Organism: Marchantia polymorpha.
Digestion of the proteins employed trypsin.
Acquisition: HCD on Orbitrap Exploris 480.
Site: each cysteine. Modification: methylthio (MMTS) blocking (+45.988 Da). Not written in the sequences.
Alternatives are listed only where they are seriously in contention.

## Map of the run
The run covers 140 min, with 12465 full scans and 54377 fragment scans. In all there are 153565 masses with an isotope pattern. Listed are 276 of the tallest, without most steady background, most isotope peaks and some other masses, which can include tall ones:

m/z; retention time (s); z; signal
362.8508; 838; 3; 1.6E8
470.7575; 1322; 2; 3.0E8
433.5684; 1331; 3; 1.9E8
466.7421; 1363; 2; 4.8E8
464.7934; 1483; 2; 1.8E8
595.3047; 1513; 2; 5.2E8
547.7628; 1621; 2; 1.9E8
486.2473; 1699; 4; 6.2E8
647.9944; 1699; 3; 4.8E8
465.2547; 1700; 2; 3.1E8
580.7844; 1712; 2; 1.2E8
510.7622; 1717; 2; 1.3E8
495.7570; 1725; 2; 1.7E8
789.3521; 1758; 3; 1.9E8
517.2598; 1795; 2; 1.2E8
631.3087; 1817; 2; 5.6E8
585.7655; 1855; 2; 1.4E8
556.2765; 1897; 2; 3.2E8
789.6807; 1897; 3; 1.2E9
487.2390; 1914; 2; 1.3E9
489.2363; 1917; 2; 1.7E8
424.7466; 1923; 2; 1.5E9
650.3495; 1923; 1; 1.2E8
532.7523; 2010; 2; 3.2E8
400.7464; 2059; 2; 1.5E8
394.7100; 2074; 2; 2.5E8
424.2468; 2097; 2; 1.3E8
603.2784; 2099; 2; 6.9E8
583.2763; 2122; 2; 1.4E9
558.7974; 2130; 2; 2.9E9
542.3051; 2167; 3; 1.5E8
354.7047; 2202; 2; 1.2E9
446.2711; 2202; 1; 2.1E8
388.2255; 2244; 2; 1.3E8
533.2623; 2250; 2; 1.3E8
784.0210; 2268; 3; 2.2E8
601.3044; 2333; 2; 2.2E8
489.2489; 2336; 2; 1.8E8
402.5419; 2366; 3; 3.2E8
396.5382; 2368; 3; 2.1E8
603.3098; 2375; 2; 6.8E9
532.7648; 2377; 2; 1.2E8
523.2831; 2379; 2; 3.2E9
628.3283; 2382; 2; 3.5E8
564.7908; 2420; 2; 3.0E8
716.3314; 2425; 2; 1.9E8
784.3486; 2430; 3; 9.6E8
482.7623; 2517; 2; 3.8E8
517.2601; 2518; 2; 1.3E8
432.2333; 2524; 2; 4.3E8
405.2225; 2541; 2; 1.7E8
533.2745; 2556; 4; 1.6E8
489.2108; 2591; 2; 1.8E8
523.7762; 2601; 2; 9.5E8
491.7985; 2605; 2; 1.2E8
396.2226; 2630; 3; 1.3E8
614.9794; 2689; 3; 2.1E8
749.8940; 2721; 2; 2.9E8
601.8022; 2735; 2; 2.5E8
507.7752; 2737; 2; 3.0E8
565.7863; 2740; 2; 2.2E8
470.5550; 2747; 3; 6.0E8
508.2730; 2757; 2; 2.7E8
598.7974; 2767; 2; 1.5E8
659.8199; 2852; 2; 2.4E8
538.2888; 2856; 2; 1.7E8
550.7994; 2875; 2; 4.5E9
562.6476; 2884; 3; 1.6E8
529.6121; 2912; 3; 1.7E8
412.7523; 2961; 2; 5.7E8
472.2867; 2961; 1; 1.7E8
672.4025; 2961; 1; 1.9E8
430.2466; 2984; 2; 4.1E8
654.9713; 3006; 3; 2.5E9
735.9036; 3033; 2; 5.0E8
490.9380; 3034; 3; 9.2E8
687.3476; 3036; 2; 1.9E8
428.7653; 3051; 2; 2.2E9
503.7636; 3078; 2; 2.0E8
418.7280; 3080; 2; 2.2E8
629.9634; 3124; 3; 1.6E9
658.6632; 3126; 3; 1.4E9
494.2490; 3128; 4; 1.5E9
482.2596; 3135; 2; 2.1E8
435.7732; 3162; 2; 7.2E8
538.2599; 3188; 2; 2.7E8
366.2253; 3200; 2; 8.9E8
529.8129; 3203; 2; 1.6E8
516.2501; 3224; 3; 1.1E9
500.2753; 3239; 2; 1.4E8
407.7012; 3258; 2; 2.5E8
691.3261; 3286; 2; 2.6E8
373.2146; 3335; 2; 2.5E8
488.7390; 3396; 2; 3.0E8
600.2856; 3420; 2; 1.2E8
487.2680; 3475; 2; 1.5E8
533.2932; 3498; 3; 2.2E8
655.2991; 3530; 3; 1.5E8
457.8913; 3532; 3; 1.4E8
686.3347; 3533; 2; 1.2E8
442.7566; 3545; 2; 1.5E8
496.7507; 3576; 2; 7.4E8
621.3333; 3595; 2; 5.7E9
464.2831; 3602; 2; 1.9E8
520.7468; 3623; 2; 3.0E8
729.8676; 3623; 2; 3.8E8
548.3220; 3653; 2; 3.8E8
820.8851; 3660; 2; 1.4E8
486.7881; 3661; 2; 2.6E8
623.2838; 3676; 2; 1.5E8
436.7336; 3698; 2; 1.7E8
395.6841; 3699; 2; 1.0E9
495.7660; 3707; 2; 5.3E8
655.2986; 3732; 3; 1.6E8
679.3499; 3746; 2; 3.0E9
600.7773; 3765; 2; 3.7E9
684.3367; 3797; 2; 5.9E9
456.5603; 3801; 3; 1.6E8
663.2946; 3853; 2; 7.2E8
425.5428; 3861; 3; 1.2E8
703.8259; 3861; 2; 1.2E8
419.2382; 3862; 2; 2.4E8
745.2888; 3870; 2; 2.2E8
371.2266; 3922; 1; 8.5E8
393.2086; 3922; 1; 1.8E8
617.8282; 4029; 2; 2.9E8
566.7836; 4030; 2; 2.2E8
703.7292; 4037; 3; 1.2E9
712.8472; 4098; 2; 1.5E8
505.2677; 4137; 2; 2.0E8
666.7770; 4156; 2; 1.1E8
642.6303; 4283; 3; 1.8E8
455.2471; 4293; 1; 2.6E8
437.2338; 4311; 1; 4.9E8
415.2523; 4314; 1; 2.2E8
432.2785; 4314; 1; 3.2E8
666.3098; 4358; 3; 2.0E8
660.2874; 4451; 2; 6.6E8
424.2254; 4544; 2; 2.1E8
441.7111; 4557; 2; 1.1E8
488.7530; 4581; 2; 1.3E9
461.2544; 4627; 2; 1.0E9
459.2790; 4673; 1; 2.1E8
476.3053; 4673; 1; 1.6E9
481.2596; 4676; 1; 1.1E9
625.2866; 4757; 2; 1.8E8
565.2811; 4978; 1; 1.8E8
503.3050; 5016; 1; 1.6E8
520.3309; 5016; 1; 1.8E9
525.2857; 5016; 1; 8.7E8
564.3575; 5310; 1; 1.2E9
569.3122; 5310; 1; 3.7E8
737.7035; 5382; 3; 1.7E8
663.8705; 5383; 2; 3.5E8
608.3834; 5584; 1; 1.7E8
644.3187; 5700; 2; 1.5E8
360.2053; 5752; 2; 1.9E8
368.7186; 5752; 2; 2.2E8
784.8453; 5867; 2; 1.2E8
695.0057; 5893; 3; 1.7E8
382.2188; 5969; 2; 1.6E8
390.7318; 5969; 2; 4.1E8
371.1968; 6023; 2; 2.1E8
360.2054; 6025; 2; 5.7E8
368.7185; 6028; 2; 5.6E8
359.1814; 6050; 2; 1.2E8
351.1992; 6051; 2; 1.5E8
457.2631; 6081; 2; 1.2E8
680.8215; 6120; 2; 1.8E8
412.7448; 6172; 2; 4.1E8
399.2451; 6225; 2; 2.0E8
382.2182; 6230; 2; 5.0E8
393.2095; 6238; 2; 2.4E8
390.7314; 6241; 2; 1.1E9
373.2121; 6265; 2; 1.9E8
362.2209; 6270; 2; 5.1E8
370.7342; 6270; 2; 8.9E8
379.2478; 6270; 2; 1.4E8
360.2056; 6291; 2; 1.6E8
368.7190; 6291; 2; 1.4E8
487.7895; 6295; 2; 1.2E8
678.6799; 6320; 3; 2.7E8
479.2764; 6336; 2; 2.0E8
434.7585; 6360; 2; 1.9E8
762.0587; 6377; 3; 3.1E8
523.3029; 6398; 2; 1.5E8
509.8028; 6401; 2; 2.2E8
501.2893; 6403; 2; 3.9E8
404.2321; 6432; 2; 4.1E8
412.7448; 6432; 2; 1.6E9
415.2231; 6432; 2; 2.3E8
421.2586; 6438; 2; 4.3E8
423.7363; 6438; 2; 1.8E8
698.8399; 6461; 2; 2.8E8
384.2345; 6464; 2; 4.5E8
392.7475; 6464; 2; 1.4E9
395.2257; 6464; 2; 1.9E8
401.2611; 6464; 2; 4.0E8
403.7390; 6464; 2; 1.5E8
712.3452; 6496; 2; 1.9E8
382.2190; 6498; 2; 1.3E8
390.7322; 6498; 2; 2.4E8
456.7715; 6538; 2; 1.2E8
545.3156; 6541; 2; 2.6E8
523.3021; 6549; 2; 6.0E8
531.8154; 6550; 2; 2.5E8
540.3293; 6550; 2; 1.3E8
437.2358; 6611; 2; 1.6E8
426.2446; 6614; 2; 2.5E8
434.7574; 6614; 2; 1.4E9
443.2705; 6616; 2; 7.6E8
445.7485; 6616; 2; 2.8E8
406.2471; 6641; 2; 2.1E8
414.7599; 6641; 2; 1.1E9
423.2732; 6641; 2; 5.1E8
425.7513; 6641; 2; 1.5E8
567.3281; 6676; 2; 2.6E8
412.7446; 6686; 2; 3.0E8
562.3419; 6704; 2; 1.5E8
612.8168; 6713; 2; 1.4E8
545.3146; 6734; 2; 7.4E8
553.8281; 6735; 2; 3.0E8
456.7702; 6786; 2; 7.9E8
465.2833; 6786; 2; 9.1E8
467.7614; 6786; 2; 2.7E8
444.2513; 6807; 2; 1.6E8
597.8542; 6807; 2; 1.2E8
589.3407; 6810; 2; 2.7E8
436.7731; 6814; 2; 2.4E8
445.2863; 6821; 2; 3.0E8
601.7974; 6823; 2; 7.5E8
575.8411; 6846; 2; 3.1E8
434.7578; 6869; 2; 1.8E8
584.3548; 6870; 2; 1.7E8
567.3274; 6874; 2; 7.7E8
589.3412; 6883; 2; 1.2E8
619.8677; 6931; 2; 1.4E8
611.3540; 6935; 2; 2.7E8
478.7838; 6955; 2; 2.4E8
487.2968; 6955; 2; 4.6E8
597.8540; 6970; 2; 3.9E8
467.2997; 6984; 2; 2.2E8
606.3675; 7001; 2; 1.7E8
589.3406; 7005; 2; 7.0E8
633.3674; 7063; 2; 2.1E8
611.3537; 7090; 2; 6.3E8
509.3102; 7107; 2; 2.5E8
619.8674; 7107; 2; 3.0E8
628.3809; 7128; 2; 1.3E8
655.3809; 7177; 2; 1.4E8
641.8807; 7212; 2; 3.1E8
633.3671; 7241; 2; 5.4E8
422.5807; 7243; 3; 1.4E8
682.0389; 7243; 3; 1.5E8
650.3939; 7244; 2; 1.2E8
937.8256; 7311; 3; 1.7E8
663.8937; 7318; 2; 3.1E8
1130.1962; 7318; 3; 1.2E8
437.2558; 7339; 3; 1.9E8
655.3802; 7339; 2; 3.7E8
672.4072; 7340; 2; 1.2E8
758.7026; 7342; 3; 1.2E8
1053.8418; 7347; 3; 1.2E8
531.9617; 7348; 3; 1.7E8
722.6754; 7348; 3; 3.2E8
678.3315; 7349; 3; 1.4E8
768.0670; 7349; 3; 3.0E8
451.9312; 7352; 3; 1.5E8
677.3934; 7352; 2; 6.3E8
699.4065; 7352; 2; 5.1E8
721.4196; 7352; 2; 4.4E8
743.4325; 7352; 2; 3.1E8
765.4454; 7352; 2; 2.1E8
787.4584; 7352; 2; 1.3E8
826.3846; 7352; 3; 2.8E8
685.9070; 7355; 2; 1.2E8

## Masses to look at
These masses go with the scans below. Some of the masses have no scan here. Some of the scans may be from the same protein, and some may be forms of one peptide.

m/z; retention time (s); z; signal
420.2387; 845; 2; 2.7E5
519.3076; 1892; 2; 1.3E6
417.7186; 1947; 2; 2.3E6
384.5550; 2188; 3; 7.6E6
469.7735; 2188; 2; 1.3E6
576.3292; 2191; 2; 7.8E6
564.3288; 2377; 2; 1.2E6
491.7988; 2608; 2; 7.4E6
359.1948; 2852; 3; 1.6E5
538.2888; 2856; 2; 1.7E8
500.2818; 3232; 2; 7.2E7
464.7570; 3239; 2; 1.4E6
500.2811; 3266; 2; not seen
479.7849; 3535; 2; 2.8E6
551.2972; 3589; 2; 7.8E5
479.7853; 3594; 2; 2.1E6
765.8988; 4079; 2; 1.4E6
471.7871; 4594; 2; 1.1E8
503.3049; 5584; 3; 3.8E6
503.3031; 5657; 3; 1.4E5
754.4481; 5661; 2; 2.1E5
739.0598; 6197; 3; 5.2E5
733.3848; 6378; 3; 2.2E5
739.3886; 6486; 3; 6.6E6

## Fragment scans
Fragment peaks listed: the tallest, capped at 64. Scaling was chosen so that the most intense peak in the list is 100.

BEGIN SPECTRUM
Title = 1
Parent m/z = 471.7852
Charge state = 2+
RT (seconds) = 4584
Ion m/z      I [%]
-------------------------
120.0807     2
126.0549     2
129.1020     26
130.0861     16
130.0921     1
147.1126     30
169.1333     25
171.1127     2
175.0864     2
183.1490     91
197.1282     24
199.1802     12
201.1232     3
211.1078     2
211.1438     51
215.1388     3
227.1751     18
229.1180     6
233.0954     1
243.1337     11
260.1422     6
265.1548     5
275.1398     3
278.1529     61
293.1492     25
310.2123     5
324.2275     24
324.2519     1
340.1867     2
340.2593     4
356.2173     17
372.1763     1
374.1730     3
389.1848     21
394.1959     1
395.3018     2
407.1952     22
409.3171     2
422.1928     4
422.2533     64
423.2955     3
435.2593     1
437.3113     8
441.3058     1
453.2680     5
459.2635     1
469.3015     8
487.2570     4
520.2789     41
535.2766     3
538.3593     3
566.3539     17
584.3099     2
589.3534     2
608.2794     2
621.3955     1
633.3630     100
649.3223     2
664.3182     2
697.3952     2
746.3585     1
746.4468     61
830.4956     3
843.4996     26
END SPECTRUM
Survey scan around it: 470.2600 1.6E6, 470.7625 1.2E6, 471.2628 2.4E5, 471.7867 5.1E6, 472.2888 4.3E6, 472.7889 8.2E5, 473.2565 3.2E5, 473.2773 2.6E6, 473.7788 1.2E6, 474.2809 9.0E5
Ranked matches:
* VPIIIEMK (prob. 99%)
Peak identities:
129.1020	y1-18
130.0861	y1-17
147.1126	y1
169.1333	a2
183.1490	int(PI-28)
197.1282	b2
199.1802	int(II-28)
211.1438	int(PI)
215.1388	int(IE-28)
227.1751	int(II)
243.1337	int(IE)
260.1422	y2-18
278.1529	y2
310.2123	b3
324.2275	int(PII)
340.2593	int(III)
356.2173	int(IIE)
374.1730	int(IEM)
389.1848	y3-18
395.3018	a4
407.1952	y3
422.2533	y7(2+)
423.2955	b4
437.3113	int(PIII)
469.3015	int(IIIE)
487.2570	int(IIEM)
520.2789	y4
566.3539	int(PIIIE)
633.3630	y5
697.3952	int(PIIIEM)
746.4468	y6
843.4996	y7

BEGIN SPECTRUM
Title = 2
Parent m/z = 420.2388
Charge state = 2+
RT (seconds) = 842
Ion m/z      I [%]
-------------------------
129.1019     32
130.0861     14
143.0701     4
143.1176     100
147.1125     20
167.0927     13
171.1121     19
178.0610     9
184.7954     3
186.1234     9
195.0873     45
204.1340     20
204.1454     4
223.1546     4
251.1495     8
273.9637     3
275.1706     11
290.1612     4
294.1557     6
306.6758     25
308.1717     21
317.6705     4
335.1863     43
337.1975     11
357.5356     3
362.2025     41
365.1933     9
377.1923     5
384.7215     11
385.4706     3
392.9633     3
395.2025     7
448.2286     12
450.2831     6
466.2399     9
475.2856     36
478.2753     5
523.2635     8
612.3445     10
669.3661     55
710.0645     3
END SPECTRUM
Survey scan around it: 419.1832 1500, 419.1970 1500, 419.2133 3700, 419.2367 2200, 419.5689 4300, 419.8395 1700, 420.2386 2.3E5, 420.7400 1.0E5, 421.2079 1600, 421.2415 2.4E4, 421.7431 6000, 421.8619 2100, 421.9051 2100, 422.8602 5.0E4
Ranked matches:
* AVGHISAGK (prob. 99%)
Peak identities:
129.1019	y1-18
130.0861	y1-17
143.1176	a2
147.1125	y1
167.0927	int(GH-28)
171.1121	b2
186.1234	y2-18
195.0873	int(GH)
204.1340	y2
223.1546	int(HI-28)
251.1495	int(HI)
275.1706	y3
294.1557	int(VGH)
306.6758	y6(2+)
308.1717	int(GHI)
335.1863	y7(2+)
337.1975	a4
362.2025	y4
365.1933	b4
384.7215	y8(2+)
395.2025	int(GHIS)
450.2831	a5
475.2856	y5
478.2753	b5
612.3445	y6
669.3661	y7

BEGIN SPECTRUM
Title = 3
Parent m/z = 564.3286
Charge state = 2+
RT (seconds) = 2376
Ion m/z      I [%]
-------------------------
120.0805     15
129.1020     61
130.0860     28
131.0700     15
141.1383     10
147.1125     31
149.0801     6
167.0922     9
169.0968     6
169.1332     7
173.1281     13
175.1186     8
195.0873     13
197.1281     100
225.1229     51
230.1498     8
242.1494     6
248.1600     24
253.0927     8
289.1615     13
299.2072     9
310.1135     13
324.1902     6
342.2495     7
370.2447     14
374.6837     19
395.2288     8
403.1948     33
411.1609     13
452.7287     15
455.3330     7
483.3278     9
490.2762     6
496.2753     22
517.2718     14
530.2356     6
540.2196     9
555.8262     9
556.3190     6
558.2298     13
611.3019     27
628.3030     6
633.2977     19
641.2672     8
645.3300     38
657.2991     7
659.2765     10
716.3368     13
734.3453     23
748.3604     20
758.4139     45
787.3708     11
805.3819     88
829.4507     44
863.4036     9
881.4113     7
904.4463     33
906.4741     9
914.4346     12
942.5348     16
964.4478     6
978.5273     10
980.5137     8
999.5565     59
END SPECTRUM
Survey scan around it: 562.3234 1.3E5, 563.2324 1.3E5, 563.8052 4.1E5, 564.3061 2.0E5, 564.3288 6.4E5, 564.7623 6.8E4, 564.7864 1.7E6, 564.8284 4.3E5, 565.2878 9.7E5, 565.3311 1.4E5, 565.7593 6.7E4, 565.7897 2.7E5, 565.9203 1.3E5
Ranked matches:
* KGLAIQVEGGR (prob. 99%)
Peak identities:
169.0968	b2-17
175.1186	y1
242.1494	int(GLA)
289.1615	y3
299.2072	b3
342.2495	a4
370.2447	b4
455.3330	a5
483.3278	b5
517.2718	y5
628.3030	y6-17
645.3300	y6
758.4139	y7
829.4507	y8
942.5348	y9
999.5565	y10

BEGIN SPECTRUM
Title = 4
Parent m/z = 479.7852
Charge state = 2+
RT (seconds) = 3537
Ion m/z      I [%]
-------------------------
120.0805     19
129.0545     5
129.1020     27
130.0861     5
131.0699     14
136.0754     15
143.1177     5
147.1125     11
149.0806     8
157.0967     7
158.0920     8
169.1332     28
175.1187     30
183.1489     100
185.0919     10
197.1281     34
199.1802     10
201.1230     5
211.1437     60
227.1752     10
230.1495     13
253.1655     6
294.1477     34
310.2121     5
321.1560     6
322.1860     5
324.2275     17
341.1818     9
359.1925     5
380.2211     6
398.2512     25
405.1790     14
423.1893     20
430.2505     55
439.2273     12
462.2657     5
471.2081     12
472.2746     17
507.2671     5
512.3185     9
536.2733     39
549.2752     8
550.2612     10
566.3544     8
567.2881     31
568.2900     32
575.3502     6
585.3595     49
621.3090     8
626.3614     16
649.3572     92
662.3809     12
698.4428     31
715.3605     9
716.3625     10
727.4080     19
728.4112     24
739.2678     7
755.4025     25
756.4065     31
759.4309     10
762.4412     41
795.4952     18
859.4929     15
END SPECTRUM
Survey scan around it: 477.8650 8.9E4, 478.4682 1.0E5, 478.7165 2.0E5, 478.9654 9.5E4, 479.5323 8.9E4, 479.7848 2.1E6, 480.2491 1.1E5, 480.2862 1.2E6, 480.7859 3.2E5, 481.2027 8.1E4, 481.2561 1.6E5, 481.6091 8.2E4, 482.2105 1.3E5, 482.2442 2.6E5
Relative to scan 1, this peptide measures about 16.00 Da heavier. Recurring here: that scan's b2, b3 and y1. Shifted by that mass: scan 1's y2 to 294.1477, y3 to 423.1893, y4 to 536.2733, y5 to 649.3572, y6 to 762.4412.
Ranked matches:
* VPIIIEM[+15.9949]K (prob. 99%)
Peak identities:
129.1020	y1-18
130.0861	y1-17
147.1125	y1
169.1332	a2
197.1281	b2
230.1495	y2-64
294.1477	y2
310.2121	b3
324.2275	int(PII)
359.1925	y3-64
398.2512	y7-64(2+)
405.1790	y3-18
423.1893	y3
430.2505	y7(2+)
472.2746	y4-64
536.2733	y4
566.3544	int(PIIIE)
585.3595	y5-64
649.3572	y5
698.4428	y6-64
762.4412	y6
795.4952	y7-64
859.4929	y7
Likely interfering peptide: LSPSLSLSR (2+), giving y1 175.1187, b2 201.1230, y4 462.2657, y5 575.3502, y6 662.3809, y7 759.4309

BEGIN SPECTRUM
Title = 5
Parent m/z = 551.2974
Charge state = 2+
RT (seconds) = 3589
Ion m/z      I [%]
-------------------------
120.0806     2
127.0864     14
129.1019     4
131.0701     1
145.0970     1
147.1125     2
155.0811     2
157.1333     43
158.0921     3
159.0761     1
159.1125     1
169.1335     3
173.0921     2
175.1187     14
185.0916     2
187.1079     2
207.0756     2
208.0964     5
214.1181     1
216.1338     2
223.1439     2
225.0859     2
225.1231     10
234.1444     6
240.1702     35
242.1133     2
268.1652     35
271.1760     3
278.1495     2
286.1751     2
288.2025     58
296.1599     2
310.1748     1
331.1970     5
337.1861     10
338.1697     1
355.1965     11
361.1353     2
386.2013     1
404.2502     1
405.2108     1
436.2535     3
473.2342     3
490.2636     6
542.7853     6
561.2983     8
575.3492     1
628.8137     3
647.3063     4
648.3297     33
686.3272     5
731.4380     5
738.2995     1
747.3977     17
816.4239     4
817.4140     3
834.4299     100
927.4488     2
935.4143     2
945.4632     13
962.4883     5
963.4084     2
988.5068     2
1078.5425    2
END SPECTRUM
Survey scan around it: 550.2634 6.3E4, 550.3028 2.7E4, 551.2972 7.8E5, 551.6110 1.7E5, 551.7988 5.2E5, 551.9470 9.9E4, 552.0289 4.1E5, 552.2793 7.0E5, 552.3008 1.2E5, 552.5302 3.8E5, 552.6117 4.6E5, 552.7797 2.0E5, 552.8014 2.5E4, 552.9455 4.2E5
Ranked matches:
* [+26.0157]-IQSVSASDLR (prob. 90%)
Peak identities:
158.0921	y1-17
159.0761	int(SA)
159.1125	int(SV-28)
175.1187	y1
187.1079	int(SV)
240.1702	a2
268.1652	b2
271.1760	y2-17
288.2025	y2
337.1861	b3-18
338.1697	b3-17
355.1965	b3
361.1353	int(SASD)
386.2013	y3-17
436.2535	b4-18
473.2342	y4-17
490.2636	y4
542.7853	precursor-17(2+)
561.2983	y5
648.3297	y6
747.3977	y7
816.4239	y8-18
834.4299	y8
945.4632	y9-17
962.4883	y9

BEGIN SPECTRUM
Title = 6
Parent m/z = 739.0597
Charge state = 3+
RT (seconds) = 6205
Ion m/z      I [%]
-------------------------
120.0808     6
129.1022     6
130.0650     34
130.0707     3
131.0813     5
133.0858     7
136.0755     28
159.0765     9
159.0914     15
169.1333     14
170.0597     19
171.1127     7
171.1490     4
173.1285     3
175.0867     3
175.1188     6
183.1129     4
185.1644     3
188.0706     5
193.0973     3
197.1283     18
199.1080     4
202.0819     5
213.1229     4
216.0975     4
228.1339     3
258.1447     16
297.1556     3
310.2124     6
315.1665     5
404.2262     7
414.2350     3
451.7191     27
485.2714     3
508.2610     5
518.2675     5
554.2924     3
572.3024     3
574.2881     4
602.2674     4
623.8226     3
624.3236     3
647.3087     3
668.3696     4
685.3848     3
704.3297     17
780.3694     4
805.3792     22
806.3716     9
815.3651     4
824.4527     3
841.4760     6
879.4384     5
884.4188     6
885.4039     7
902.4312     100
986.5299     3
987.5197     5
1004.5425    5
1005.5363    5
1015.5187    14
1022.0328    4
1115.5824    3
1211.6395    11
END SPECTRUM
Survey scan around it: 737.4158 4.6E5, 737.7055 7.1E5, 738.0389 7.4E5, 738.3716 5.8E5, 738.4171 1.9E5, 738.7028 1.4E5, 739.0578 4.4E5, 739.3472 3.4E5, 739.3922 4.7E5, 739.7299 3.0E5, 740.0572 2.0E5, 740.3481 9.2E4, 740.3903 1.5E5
Ranked matches:
* SAVLNSLVGYPVLPTGENGATR (prob. 99%)
Peak identities:
131.0813	a2
136.0755	imm Y
159.0765	b2
169.1333	int(PV-28)
171.1127	int(AV)
175.1188	y1
197.1283	int(PV)
199.1080	int(PT)
202.0819	int(NS)
228.1339	int(LN)
258.1447	b3
297.1556	int(LNS-18)
310.2124	int(PVL)
315.1665	int(LNS)
404.2262	y4
414.2350	int(VLNS)
451.7191	y9(2+)
485.2714	b5
508.2610	y10(2+)
518.2675	y5
554.2924	b6-18
572.3024	b6
647.3087	y6
685.3848	b7
704.3297	y7
805.3792	y8
824.4527	b9-17
841.4760	b9
884.4188	y9-18
885.4039	y9-17
902.4312	y9
986.5299	b10-18
987.5197	b10-17
1004.5425	b10
1015.5187	y10
1211.6395	y12

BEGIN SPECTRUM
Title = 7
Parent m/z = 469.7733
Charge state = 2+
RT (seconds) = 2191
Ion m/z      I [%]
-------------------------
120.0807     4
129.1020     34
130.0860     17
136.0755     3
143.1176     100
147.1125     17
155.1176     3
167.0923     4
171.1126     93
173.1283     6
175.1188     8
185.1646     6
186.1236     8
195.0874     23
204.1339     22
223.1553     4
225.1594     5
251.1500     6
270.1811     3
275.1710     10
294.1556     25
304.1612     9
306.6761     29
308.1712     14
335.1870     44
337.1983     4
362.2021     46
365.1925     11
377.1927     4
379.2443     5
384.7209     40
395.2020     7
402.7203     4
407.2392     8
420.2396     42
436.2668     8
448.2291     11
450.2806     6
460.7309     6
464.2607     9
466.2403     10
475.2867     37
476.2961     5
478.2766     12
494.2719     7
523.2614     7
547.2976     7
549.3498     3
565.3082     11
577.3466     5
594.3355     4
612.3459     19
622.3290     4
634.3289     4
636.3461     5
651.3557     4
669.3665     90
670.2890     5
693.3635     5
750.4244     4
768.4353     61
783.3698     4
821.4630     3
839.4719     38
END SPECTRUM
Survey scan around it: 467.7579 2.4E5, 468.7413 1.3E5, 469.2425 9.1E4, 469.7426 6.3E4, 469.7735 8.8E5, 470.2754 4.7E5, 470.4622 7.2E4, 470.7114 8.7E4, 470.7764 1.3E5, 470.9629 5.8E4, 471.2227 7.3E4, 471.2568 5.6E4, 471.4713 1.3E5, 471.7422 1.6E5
Compared with scan 2, the neutral mass is about 99.07 Da heavier. The peaks in common include scan 2's y3, y4, y5, y6, y6(2+), y7, y7(2+) and y8(2+). Shifted by that mass: scan 2's b2 to 270.1811 (b3 here), b4 to 464.2607 (b5 here), b5 to 577.3466 (b6 here).
Ranked matches:
* VAVGHISAGK (prob. 99%)
Peak identities:
129.1020	y1-18
130.0860	y1-17
143.1176	a2
147.1125	y1
167.0923	int(GH-28)
171.1126	b2
186.1236	y2-18
195.0874	int(GH)
204.1339	y2
223.1553	int(HI-28)
251.1500	int(HI)
270.1811	b3
275.1710	y3
294.1556	int(VGH)
306.6761	y6(2+)
308.1712	int(GHI)
335.1870	y7(2+)
362.2021	y4
365.1925	int(AVGH)
384.7209	y8(2+)
395.2020	int(GHIS)
407.2392	int(VGHI)
420.2396	y9(2+)
436.2668	a5
464.2607	b5
475.2867	y5
549.3498	a6
577.3466	b6
594.3355	y6-18
612.3459	y6
651.3557	y7-18
669.3665	y7
750.4244	y8-18
768.4353	y8
821.4630	y9-18
839.4719	y9

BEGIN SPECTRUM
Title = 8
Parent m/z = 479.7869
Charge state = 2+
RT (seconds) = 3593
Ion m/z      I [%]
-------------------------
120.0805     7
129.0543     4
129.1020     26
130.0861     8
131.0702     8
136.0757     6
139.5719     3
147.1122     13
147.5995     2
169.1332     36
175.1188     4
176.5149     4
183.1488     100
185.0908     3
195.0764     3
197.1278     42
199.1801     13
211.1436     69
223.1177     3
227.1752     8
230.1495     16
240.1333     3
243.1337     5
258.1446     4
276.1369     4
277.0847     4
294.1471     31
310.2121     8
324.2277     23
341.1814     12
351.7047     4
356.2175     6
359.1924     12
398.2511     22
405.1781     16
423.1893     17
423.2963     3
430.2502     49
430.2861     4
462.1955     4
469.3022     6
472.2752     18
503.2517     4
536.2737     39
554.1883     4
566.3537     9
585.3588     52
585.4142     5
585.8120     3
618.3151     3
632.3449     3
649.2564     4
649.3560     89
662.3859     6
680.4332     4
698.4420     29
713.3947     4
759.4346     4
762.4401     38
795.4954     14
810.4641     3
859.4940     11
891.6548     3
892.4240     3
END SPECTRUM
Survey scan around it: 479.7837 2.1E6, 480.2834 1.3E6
The same precursor as scan 4. Recurring here: scan 4's y1, y2, y3, y4, y5, y6, y7 and y7(2+).
Ranked matches:
* VPIIIEM[+15.9949]K (prob. 99%)
Peak identities:
129.1020	y1-18
130.0861	y1-17
147.1122	y1
169.1332	a2
183.1488	int(PI-28)
197.1278	b2
199.1801	int(II-28)
211.1436	int(PI)
227.1752	int(II)
230.1495	y2-64
243.1337	int(IE)
276.1369	y2-18
277.0847	int(EM[+15.9949])
294.1471	y2
310.2121	b3
324.2277	int(PII)
356.2175	int(IIE)
359.1924	y3-64
398.2511	y7-64(2+)
405.1781	y3-18
423.1893	y3
423.2963	b4
430.2502	y7(2+)
469.3022	int(IIIE)
472.2752	y4-64
503.2517	int(IIEM[+15.9949])
536.2737	y4
566.3537	int(PIIIE)
585.3588	y5-64
649.3560	y5
698.4420	y6-64
762.4401	y6
795.4954	y7-64
859.4940	y7

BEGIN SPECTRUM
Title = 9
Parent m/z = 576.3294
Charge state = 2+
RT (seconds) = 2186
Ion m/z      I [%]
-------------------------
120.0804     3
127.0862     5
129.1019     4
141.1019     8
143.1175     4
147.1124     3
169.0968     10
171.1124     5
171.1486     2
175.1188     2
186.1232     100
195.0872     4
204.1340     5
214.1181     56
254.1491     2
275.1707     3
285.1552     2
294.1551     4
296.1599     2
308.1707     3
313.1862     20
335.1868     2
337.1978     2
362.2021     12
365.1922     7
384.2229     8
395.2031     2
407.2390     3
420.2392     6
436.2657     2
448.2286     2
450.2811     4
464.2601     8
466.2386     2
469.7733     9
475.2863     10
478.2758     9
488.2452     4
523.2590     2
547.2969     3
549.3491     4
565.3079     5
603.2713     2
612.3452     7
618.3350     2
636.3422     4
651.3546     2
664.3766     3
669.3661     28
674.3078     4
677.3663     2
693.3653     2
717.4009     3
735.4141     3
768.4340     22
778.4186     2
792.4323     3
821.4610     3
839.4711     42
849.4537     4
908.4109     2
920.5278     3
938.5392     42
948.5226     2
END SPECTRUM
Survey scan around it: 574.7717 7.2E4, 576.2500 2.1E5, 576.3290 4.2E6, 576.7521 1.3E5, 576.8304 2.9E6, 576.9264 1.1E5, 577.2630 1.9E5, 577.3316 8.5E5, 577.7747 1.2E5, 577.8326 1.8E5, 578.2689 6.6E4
Against scan 7, the neutral mass is about 213.11 Da heavier. Recurring here: scan 7's y4, y5, y6, y7, y7(2+), y8, y9 and y9(2+). Moved by the same mass: that scan's b2 to 384.2229 (b4 here), b5 to 677.3663 (b7 here).
Ranked matches:
* NVVAVGHISAGK (prob. 99%)
Peak identities:
129.1019	y1-18
143.1175	int(VA-28)
147.1124	y1
171.1124	int(VA)
186.1232	a2
195.0872	int(GH)
204.1340	y2
214.1181	b2
275.1707	y3
294.1551	int(VGH)
296.1599	b3-17
308.1707	int(GHI)
313.1862	b3
335.1868	y7(2+)
362.2021	y4
365.1922	int(AVGH)
384.2229	b4
395.2031	int(GHIS)
407.2390	int(VGHI)
420.2392	y9(2+)
469.7733	y10(2+)
475.2863	y5
612.3452	y6
651.3546	y7-18
669.3661	y7
677.3663	b7
768.4340	y8
821.4610	y9-18
839.4711	y9
920.5278	y10-18
938.5392	y10
948.5226	b10

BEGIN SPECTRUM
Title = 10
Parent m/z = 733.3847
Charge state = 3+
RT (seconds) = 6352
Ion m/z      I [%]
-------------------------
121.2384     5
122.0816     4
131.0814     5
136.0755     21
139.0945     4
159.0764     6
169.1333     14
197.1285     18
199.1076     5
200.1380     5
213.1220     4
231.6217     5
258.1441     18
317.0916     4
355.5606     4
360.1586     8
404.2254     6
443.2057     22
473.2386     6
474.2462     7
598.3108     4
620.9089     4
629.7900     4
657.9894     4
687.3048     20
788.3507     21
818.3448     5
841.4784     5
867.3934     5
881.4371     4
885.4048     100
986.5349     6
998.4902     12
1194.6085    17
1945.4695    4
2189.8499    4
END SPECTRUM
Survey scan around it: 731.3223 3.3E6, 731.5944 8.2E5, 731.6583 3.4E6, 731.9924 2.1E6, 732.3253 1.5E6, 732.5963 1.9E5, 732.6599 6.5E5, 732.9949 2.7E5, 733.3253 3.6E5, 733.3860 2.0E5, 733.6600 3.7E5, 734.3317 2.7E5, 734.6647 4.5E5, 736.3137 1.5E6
Ranked matches:
* SAVLNSLVGYPVLPTGEN[-17.0265]GATR (prob. 40%)
Peak identities:
131.0814	a2
136.0755	imm Y
159.0764	b2
169.1333	int(PV-28)
197.1285	int(PV)
199.1076	int(PT)
258.1441	b3
404.2254	y4
443.2057	y9(2+)
687.3048	y7
788.3507	y8
841.4784	b9
867.3934	y9-18
885.4048	y9
986.5349	b10-18
998.4902	y10
1194.6085	y12

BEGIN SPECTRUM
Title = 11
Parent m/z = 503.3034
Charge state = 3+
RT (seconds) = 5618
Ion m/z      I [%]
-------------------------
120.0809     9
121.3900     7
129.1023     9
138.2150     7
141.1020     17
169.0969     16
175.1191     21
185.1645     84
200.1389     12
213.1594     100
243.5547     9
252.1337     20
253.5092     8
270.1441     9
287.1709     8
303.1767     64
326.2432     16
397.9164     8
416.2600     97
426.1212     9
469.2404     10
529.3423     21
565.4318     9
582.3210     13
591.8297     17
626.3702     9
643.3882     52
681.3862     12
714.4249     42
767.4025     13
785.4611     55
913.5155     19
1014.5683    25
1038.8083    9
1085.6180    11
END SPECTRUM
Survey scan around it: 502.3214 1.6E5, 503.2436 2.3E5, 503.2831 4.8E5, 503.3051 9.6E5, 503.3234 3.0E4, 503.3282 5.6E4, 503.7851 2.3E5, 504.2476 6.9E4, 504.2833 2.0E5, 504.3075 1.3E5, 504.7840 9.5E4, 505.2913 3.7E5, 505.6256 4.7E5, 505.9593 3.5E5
Ranked matches:
* LVIPATQAANILGAR (prob. 99%)
Peak identities:
141.1020	int(PA-28)
169.0969	int(PA)
175.1191	y1
185.1645	a2
213.1594	b2
252.1337	int(PAT-18)
270.1441	int(PAT)
303.1767	y3
326.2432	b3
416.2600	y4
469.2404	int(PATQA)
529.3423	y5
591.8297	y12(2+)
643.3882	y6
714.4249	y7
785.4611	y8
913.5155	y9
1014.5683	y10

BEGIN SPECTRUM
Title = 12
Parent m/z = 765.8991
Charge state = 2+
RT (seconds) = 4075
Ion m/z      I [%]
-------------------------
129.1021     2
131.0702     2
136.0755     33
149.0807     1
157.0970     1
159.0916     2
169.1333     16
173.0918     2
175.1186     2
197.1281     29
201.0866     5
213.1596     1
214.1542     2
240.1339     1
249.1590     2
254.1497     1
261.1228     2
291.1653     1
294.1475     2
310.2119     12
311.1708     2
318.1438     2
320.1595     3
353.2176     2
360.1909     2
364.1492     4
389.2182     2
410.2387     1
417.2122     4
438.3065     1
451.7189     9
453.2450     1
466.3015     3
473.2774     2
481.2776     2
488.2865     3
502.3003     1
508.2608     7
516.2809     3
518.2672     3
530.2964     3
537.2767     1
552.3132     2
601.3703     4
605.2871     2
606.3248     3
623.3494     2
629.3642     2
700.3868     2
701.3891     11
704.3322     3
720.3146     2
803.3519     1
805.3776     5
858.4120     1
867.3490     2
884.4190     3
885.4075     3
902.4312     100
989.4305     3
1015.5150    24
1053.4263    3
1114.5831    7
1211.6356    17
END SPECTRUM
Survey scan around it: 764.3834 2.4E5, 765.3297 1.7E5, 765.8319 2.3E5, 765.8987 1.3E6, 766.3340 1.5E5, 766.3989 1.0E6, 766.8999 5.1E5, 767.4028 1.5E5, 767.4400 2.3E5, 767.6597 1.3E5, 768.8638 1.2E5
Compared with scan 6, the neutral mass is about 684.37 Da lighter. Shared peaks include scan 6's y5, y7, y8, y9, y9(2+), y10, y10(2+) and y12. Shifted by that mass: scan 6's b9 to 157.0970 (b2 here), b10 to 320.1595 (b3 here).
Ranked matches:
* VGYPVLPTGENGATR (prob. 99%)
Peak identities:
129.1021	a2
136.0755	imm Y
157.0970	b2
169.1333	int(PV-28)
173.0918	int(AT)
175.1186	y1
197.1281	int(PV)
213.1596	int(VL)
261.1228	int(YP)
310.2119	int(PVL)
318.1438	int(GYP)
320.1595	b3
360.1909	int(YPV)
389.2182	a4
417.2122	b4
451.7189	y9(2+)
473.2774	int(YPVL)
488.2865	a5
508.2608	y10(2+)
516.2809	b5
518.2672	y5
601.3703	a6
606.3248	y12(2+)
629.3642	b6
704.3322	y7
805.3776	y8
884.4190	y9-18
885.4075	y9-17
902.4312	y9
1015.5150	y10
1114.5831	y11
1211.6356	y12

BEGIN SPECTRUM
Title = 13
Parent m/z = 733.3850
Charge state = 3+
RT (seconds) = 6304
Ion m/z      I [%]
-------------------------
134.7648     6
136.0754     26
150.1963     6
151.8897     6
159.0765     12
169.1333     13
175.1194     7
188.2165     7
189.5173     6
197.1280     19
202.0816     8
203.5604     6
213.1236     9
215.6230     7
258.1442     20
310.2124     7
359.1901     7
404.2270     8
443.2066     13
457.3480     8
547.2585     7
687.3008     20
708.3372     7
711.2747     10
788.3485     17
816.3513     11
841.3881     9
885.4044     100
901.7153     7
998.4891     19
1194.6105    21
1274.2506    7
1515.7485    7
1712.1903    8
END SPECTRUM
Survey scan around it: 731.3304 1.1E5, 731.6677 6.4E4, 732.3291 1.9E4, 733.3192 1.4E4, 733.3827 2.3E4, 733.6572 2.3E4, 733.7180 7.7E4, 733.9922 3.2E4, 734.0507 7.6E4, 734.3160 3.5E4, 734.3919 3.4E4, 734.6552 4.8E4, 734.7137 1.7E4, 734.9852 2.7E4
Ranked matches:
* SAVLNSLVGYPVLPTGEN[-17.0265]GATR (prob. 40%)
Peak identities:
136.0754	imm Y
159.0765	b2
169.1333	int(PV-28)
175.1194	y1
197.1280	int(PV)
202.0816	int(NS)
258.1442	b3
310.2124	int(PVL)
404.2270	y4
443.2066	y9(2+)
687.3008	y7
788.3485	y8
885.4044	y9
998.4891	y10
1194.6105	y12

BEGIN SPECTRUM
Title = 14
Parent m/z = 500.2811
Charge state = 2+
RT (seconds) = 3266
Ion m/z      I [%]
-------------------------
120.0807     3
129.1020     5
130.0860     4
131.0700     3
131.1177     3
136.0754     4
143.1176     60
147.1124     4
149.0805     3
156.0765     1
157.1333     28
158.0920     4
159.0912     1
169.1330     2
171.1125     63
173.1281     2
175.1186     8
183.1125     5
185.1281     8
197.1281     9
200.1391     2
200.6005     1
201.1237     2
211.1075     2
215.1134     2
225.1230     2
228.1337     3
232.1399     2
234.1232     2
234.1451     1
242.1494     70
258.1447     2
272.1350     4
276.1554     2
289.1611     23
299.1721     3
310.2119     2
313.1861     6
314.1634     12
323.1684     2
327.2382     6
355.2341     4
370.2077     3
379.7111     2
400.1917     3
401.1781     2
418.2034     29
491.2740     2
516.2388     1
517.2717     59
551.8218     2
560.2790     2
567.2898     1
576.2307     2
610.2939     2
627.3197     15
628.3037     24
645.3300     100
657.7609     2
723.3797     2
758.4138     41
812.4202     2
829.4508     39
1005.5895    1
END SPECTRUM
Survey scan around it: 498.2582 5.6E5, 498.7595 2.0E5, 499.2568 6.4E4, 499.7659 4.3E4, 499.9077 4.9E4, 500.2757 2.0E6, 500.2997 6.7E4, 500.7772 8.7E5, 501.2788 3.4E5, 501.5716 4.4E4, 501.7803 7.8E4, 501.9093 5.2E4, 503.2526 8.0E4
Compared with scan 3, the neutral mass is about 128.10 Da lighter. The peaks in common include that scan's y1, y3, y5, y6, y7 and y8. Moved by the same mass: that scan's b3 to 171.1125 (b2 here), b4 to 242.1494 (b3 here), b5 to 355.2341 (b4 here).
Ranked matches:
* GLAIQVEGGR (prob. 99%)
Peak identities:
143.1176	a2
157.1333	int(LA-28)
158.0920	y1-17
171.1125	b2
175.1186	y1
185.1281	int(LA)
200.1391	int(QV-28)
215.1134	y2-17
228.1337	int(QV)
232.1399	y2
242.1494	b3
272.1350	y3-17
289.1611	y3
313.1861	int(AIQ)
314.1634	y6-18(2+)
323.1684	y6(2+)
327.2382	a4
355.2341	b4
379.7111	y7(2+)
400.1917	y4-18
401.1781	y4-17
418.2034	y4
491.2740	precursor-18(2+)
517.2717	y5
627.3197	y6-18
628.3037	y6-17
645.3300	y6
758.4138	y7
812.4202	y8-17
829.4508	y8

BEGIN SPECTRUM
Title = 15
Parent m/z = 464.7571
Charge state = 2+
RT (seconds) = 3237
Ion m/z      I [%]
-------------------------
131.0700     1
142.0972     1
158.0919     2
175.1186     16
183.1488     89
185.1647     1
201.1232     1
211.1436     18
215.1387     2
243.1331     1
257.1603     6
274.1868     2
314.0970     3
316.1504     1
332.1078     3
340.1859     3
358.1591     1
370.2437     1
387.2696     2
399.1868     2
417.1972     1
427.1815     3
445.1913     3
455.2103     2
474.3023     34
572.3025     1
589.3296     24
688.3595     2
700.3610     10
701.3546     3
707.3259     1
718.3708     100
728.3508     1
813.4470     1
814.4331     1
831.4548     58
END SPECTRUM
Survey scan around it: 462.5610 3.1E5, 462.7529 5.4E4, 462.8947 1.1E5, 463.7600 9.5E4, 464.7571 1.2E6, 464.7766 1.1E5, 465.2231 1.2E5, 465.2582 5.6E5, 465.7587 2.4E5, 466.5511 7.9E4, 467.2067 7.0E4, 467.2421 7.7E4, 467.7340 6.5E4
Ranked matches:
* PIEDSIVR (prob. 99%)
Peak identities:
158.0919	y1-17
175.1186	y1
183.1488	a2
201.1232	int(SI)
211.1436	b2
215.1387	int(IE-28)
243.1331	int(IE)
257.1603	y2-17
274.1868	y2
314.0970	int(EDS-18)
316.1504	int(DSI)
332.1078	int(EDS)
340.1859	b3
358.1591	int(IED)
370.2437	y3-17
387.2696	y3
445.1913	int(IEDS)
455.2103	b4
474.3023	y4
572.3025	y5-17
589.3296	y5
700.3610	y6-18
718.3708	y6
813.4470	y7-18
814.4331	y7-17
831.4548	y7

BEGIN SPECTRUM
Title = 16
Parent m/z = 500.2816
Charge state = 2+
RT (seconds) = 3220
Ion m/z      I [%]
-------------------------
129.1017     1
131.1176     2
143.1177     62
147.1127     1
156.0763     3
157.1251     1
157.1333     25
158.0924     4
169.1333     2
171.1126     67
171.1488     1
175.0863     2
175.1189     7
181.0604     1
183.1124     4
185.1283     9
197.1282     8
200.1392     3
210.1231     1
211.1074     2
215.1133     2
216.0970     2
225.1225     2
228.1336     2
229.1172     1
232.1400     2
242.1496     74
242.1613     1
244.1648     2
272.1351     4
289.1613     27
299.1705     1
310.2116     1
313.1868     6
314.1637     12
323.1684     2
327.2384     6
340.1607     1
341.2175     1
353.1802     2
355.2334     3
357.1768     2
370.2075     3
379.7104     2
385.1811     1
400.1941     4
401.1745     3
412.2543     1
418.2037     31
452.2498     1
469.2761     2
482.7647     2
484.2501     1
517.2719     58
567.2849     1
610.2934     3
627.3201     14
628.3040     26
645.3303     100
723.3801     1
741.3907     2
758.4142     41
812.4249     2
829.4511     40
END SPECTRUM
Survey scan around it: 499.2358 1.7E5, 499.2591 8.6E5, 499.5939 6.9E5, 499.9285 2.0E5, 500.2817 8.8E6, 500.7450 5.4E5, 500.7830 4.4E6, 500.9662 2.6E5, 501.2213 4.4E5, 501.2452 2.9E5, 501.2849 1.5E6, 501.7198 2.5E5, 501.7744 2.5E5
The same precursor as scan 14. Shared peaks include that scan's y3, y4, y5, y6, y6(2+), y7, y7(2+) and y8.
Ranked matches:
* GLAIQVEGGR (prob. 99%)
Peak identities:
143.1177	a2
157.1333	int(LA-28)
158.0924	y1-17
171.1126	b2
175.1189	y1
185.1283	int(LA)
200.1392	int(QV-28)
211.1074	int(VE-18)
215.1133	y2-17
228.1336	int(QV)
229.1172	int(VE)
232.1400	y2
242.1496	b3
272.1351	y3-17
289.1613	y3
313.1868	int(AIQ)
314.1637	y6-18(2+)
323.1684	y6(2+)
327.2384	a4
341.2175	int(IQV)
355.2334	b4
357.1768	int(QVE)
379.7104	y7(2+)
400.1941	y4-18
401.1745	y4-17
412.2543	int(AIQV)
418.2037	y4
517.2719	y5
627.3201	y6-18
628.3040	y6-17
645.3303	y6
741.3907	y7-17
758.4142	y7
812.4249	y8-17
829.4511	y8

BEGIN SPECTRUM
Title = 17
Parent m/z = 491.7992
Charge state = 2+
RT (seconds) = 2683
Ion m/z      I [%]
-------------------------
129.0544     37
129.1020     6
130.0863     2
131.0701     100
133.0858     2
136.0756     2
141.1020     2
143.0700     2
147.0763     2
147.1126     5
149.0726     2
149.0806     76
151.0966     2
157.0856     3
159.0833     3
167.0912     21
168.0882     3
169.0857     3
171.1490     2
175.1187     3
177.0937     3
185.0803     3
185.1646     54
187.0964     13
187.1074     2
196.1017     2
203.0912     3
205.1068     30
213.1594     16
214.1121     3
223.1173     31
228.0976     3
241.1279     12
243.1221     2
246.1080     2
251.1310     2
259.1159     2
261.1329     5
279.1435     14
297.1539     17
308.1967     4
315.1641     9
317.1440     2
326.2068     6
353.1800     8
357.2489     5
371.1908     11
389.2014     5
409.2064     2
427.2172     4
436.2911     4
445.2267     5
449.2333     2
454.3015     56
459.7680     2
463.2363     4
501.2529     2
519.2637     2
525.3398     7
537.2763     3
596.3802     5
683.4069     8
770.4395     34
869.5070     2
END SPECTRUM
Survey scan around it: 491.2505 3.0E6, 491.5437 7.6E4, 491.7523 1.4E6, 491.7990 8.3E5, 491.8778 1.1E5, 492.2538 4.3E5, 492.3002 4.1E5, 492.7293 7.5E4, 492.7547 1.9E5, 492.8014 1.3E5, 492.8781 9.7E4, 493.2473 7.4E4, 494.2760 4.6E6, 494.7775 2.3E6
Ranked matches:
* LVSSAAPPLK (prob. 99%)
Peak identities:
129.1020	y1-18
130.0863	y1-17
147.1126	y1
185.1646	a2
213.1594	b2
228.0976	int(SSA-18)
246.1080	int(SSA)
308.1967	int(PPL)
317.1440	int(SSAA)
357.2489	y3
436.2911	y4-18
454.3015	y4
525.3398	y5
596.3802	y6
683.4069	y7
770.4395	y8
869.5070	y9

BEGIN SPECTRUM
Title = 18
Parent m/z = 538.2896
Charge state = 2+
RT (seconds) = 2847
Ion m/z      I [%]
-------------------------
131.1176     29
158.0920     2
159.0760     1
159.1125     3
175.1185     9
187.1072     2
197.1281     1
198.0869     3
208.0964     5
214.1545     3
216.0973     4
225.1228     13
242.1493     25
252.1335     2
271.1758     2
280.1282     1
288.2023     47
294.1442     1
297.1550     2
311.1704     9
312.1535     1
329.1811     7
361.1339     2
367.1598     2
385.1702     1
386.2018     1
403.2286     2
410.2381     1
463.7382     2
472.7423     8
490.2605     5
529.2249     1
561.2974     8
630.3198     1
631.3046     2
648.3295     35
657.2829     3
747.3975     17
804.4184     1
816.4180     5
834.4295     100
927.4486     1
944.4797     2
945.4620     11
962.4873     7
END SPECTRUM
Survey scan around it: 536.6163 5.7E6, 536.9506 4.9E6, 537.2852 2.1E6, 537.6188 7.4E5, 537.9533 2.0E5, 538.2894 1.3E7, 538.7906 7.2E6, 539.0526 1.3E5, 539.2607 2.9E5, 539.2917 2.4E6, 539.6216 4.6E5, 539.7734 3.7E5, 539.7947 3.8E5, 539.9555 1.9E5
Against scan 5, the neutral mass is about 26.02 Da lighter. Shared peaks include scan 5's y1, y2, y4, y5, y6, y7, y8 and y9. Shifted by that mass: scan 5's b2 to 242.1493, b3 to 329.1811.
Ranked matches:
* IQSVSASDLR (prob. 99%)
Peak identities:
158.0920	y1-17
159.0760	int(SA)
159.1125	int(SV-28)
175.1185	y1
187.1072	int(SV)
198.0869	int(QS-18)
214.1545	a2
216.0973	int(QS)
225.1228	b2-17
242.1493	b2
271.1758	y2-17
288.2023	y2
311.1704	b3-18
312.1535	b3-17
329.1811	b3
361.1339	int(SASD)
386.2018	y3-17
403.2286	y3
410.2381	b4-18
472.7423	y9-18(2+)
490.2605	y4
561.2974	y5
630.3198	y6-18
631.3046	y6-17
648.3295	y6
747.3975	y7
816.4180	y8-18
834.4295	y8
944.4797	y9-18
945.4620	y9-17
962.4873	y9

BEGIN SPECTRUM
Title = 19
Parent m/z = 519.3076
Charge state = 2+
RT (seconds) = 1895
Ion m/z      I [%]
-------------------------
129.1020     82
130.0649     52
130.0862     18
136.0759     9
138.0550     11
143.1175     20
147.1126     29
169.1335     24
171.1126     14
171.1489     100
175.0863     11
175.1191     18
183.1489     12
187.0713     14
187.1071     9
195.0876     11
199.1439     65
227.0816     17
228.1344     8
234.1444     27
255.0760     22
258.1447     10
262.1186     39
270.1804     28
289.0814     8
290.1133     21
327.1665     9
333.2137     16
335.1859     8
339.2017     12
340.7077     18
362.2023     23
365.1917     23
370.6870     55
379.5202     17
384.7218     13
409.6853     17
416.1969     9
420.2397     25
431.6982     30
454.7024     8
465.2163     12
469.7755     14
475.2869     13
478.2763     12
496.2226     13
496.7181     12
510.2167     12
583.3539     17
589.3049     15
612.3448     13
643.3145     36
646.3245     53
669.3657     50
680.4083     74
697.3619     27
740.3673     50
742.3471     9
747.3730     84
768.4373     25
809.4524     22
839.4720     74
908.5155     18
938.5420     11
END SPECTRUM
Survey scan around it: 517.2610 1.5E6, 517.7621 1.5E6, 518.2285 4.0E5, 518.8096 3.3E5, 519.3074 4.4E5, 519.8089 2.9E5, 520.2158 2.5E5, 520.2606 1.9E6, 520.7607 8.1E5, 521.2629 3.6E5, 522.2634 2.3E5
Against scan 7, the neutral mass is about 99.07 Da heavier. The peaks in common include that scan's y5, y6, y7, y7(2+), y8, y8(2+), y9 and y9(2+). Shifted by that mass: scan 7's b2 to 270.1804 (b3 here).
Ranked matches:
* VVAVGHISAGK (prob. 99%)
Peak identities:
129.1020	y1-18
130.0862	y1-17
147.1126	y1
171.1489	a2
187.1071	y2-17
199.1439	b2
228.1344	int(AVG)
258.1447	y3-17
270.1804	b3
335.1859	y7(2+)
362.2023	y4
365.1917	int(AVGH)
384.7218	y8(2+)
420.2397	y9(2+)
469.7755	y10(2+)
475.2869	y5
612.3448	y6
669.3657	y7
768.4373	y8
839.4720	y9
938.5420	y10

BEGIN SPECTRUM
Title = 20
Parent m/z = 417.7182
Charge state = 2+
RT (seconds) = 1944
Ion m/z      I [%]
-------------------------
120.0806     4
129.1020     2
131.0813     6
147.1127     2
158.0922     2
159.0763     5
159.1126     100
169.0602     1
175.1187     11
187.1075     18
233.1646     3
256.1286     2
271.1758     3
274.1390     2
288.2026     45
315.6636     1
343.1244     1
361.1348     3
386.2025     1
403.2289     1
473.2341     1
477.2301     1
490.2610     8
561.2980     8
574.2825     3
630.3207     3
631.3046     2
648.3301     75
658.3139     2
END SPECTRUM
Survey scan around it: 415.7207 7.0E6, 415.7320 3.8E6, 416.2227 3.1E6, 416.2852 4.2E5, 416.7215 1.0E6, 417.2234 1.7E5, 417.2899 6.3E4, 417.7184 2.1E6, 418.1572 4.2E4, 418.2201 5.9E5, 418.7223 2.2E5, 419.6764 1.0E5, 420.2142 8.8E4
Relative to scan 18, this peptide measures about 241.14 Da lighter. Recurring here: scan 18's y1, y2, y3, y4, y5 and y6.
Ranked matches:
* SVSASDLR (prob. 99%)
Peak identities:
131.0813	int(SA-28)
158.0922	y1-17
159.0763	int(SA)
159.1126	a2
175.1187	y1
187.1075	b2
256.1286	b3-18
271.1758	y2-17
274.1390	b3
288.2026	y2
315.6636	y6-18(2+)
361.1348	int(SASD)
386.2025	y3-17
403.2289	y3
473.2341	y4-17
490.2610	y4
561.2980	y5
630.3207	y6-18
631.3046	y6-17
648.3301	y6

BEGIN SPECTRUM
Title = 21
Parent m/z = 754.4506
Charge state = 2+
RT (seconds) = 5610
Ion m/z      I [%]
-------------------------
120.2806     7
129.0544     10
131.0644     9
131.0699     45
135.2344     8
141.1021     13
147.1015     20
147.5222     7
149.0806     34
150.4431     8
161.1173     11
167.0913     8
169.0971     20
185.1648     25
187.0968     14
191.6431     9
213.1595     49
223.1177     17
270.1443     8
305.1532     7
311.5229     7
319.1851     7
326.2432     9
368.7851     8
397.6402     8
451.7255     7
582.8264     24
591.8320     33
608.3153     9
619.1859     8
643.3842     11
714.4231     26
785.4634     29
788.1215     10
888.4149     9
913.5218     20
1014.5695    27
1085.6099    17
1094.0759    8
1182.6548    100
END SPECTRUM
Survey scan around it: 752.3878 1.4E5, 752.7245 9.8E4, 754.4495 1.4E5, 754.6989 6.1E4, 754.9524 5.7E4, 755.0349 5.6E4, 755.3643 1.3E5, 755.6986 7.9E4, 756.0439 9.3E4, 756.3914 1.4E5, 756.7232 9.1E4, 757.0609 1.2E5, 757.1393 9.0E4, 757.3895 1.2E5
Same neutral mass as scan 11, at another charge and at about the same time. Shared peaks include that scan's b2, b3, y6, y7, y8, y9, y10 and y12(2+).
Ranked matches:
* LVIPATQAANILGAR (prob. 99%)
Peak identities:
141.1021	int(PA-28)
169.0971	int(PA)
185.1648	a2
213.1595	b2
270.1443	int(PAT)
326.2432	b3
582.8264	y12-18(2+)
591.8320	y12(2+)
643.3842	y6
714.4231	y7
785.4634	y8
913.5218	y9
1014.5695	y10
1085.6099	y11
1182.6548	y12

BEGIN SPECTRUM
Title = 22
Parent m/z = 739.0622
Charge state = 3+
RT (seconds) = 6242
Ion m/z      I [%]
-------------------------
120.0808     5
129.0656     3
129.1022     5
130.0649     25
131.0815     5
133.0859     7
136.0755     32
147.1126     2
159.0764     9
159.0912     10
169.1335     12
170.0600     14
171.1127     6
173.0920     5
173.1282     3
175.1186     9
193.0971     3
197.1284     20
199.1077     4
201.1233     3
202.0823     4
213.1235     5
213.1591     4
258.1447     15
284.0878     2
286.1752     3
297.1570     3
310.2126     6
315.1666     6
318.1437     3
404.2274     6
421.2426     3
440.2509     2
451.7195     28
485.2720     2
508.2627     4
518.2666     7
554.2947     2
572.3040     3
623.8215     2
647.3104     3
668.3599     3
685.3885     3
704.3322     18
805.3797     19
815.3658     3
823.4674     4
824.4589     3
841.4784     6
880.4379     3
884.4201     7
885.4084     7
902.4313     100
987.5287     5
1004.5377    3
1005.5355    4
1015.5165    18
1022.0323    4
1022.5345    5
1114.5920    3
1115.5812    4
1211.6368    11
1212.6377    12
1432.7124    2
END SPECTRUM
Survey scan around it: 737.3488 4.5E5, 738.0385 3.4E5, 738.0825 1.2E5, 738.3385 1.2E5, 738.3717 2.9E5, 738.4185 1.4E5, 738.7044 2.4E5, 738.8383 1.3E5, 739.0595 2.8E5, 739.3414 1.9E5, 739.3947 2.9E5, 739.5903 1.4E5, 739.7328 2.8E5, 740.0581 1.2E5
Same precursor as scan 6. Shared peaks include scan 6's y6, y7, y8, y9, y9(2+), y10, y10(2+) and y12.
Ranked matches:
* SAVLNSLVGYPVLPTGENGATR (prob. 99%)
Peak identities:
129.0656	int(GA)
131.0815	a2
136.0755	imm Y
159.0764	b2
169.1335	int(PV-28)
171.1127	int(AV)
173.0920	int(AT)
173.1282	int(SL-28)
175.1186	y1
197.1284	int(PV)
199.1077	int(PT)
201.1233	int(SL)
202.0823	int(NS)
213.1591	int(VL)
258.1447	b3
297.1570	int(LNS-18)
310.2126	int(PVL)
315.1666	int(LNS)
318.1437	int(GYP)
404.2274	y4
451.7195	y9(2+)
485.2720	b5
508.2627	y10(2+)
518.2666	y5
554.2947	b6-18
572.3040	b6
647.3104	y6
668.3599	b7-17
685.3885	b7
704.3322	y7
805.3797	y8
823.4674	b9-18
824.4589	b9-17
841.4784	b9
884.4201	y9-18
885.4084	y9-17
902.4313	y9
1004.5377	b10
1015.5165	y10
1114.5920	y11
1211.6368	y12
1212.6377	y12 M+1

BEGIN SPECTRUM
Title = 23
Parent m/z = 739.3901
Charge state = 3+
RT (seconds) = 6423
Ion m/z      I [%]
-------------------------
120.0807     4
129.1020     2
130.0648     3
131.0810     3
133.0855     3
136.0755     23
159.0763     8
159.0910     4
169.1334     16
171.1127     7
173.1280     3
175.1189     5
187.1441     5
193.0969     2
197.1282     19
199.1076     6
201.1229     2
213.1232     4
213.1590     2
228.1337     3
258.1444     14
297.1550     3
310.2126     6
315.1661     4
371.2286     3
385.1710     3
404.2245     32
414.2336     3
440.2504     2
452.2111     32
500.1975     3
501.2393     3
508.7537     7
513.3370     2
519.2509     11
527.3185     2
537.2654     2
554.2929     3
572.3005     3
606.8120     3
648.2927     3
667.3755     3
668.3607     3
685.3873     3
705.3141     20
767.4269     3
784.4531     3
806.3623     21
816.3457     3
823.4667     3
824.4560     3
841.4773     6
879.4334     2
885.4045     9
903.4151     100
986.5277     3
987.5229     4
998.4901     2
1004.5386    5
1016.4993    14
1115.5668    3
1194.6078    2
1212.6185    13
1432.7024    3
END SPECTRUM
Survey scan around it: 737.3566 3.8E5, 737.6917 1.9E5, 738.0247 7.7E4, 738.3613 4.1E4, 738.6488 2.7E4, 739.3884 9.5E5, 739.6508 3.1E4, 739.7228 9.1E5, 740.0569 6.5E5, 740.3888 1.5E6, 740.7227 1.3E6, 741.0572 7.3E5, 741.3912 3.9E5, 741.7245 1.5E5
Compared with scan 22, this peptide measures about 0.98 Da heavier. The peaks in common include scan 22's b2, b3, b6, b7, b9, b10, y1 and y4. Shifted by that mass: that scan's y5 to 519.2509, y6 to 648.2927, y7 to 705.3141, y8 to 806.3623, y9 to 903.4151.
Ranked matches:
* SAVLNSLVGYPVLPTGEN[+0.9840]GATR (prob. 98%)
Peak identities:
131.0810	a2
136.0755	imm Y
159.0763	b2
169.1334	int(PV-28)
171.1127	int(AV)
173.1280	int(SL-28)
175.1189	y1
197.1282	int(PV)
199.1076	int(PT)
201.1229	int(SL)
213.1590	int(VL)
228.1337	int(LN)
258.1444	b3
297.1550	int(LNS-18)
310.2126	int(PVL)
315.1661	int(LNS)
371.2286	b4
385.1710	int(PTGE)
404.2245	y4
414.2336	int(VLNS)
452.2111	y9(2+)
500.1975	int(PTGEN[+0.9840])
501.2393	y5-18
508.7537	y10(2+)
519.2509	y5
554.2929	b6-18
572.3005	b6
606.8120	y12(2+)
648.2927	y6
667.3755	b7-18
668.3607	b7-17
685.3873	b7
705.3141	y7
767.4269	b8-17
784.4531	b8
806.3623	y8
823.4667	b9-18
824.4560	b9-17
841.4773	b9
885.4045	y9-18
903.4151	y9
986.5277	b10-18
998.4901	y10-18
1004.5386	b10
1016.4993	y10
1115.5668	y11
1194.6078	y12-18
1212.6185	y12
1432.7024	y14

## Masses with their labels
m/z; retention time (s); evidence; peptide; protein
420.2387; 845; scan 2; AVGHISAGK; dynamin GTPase (A0A176WGT2)
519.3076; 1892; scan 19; VVAVGHISAGK; dynamin GTPase (A0A176WGT2)
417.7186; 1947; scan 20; SVSASDLR; dynamin GTPase (A0A176WGT2)
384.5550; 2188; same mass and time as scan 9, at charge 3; NVVAVGHISAGK; dynamin GTPase (A0A176WGT2)
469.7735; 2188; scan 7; VAVGHISAGK; dynamin GTPase (A0A176WGT2)
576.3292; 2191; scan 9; NVVAVGHISAGK; dynamin GTPase (A0A176WGT2)
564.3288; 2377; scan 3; KGLAIQVEGGR; dynamin GTPase (A0A176WGT2)
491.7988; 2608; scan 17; LVSSAAPPLK; dynamin GTPase (A0A176WGT2)
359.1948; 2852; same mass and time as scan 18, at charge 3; IQSVSASDLR; dynamin GTPase (A0A176WGT2)
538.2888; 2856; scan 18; IQSVSASDLR; dynamin GTPase (A0A176WGT2)
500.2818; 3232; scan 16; GLAIQVEGGR; dynamin GTPase (A0A176WGT2)
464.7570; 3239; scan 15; PIEDSIVR; dynamin GTPase (A0A176WGT2)
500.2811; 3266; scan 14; GLAIQVEGGR; dynamin GTPase (A0A176WGT2)
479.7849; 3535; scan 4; VPIIIEM[+15.9949]K; dynamin GTPase (A0A176WGT2)
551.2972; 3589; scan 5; [+26.0157]-IQSVSASDLR; dynamin GTPase (A0A176WGT2)
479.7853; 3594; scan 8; VPIIIEM[+15.9949]K; dynamin GTPase (A0A176WGT2)
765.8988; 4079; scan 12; VGYPVLPTGENGATR; dynamin GTPase (A0A176WGT2)
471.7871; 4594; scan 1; VPIIIEMK; dynamin GTPase (A0A176WGT2)
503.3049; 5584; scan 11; LVIPATQAANILGAR; dynamin GTPase (A0A176WGT2)
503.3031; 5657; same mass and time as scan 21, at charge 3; LVIPATQAANILGAR; dynamin GTPase (A0A176WGT2)
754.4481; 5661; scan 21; LVIPATQAANILGAR; dynamin GTPase (A0A176WGT2)
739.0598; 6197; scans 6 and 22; SAVLNSLVGYPVLPTGENGATR; dynamin GTPase (A0A176WGT2)
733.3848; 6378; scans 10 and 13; SAVLNSLVGYPVLPTGEN[-17.0265]GATR (only a guess); dynamin GTPase (A0A176WGT2), if the peptide is right
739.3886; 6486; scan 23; SAVLNSLVGYPVLPTGEN[+0.9840]GATR; dynamin GTPase (A0A176WGT2)

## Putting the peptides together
- Scans 1, 2, 3, 4, 5, 6, 7, 8, 9, 11, 12, 14, 15, 16, 17, 18, 19, 20, 21, 22 and 23: 14 peptides of dynamin GTPase (AXG93_1838s1110, A0A176WGT2). These scans cover residues 37-78, 86-106, 131-140, 152-159 and 171-185 of its 955 residues. Scans 10 and 13 may belong here too.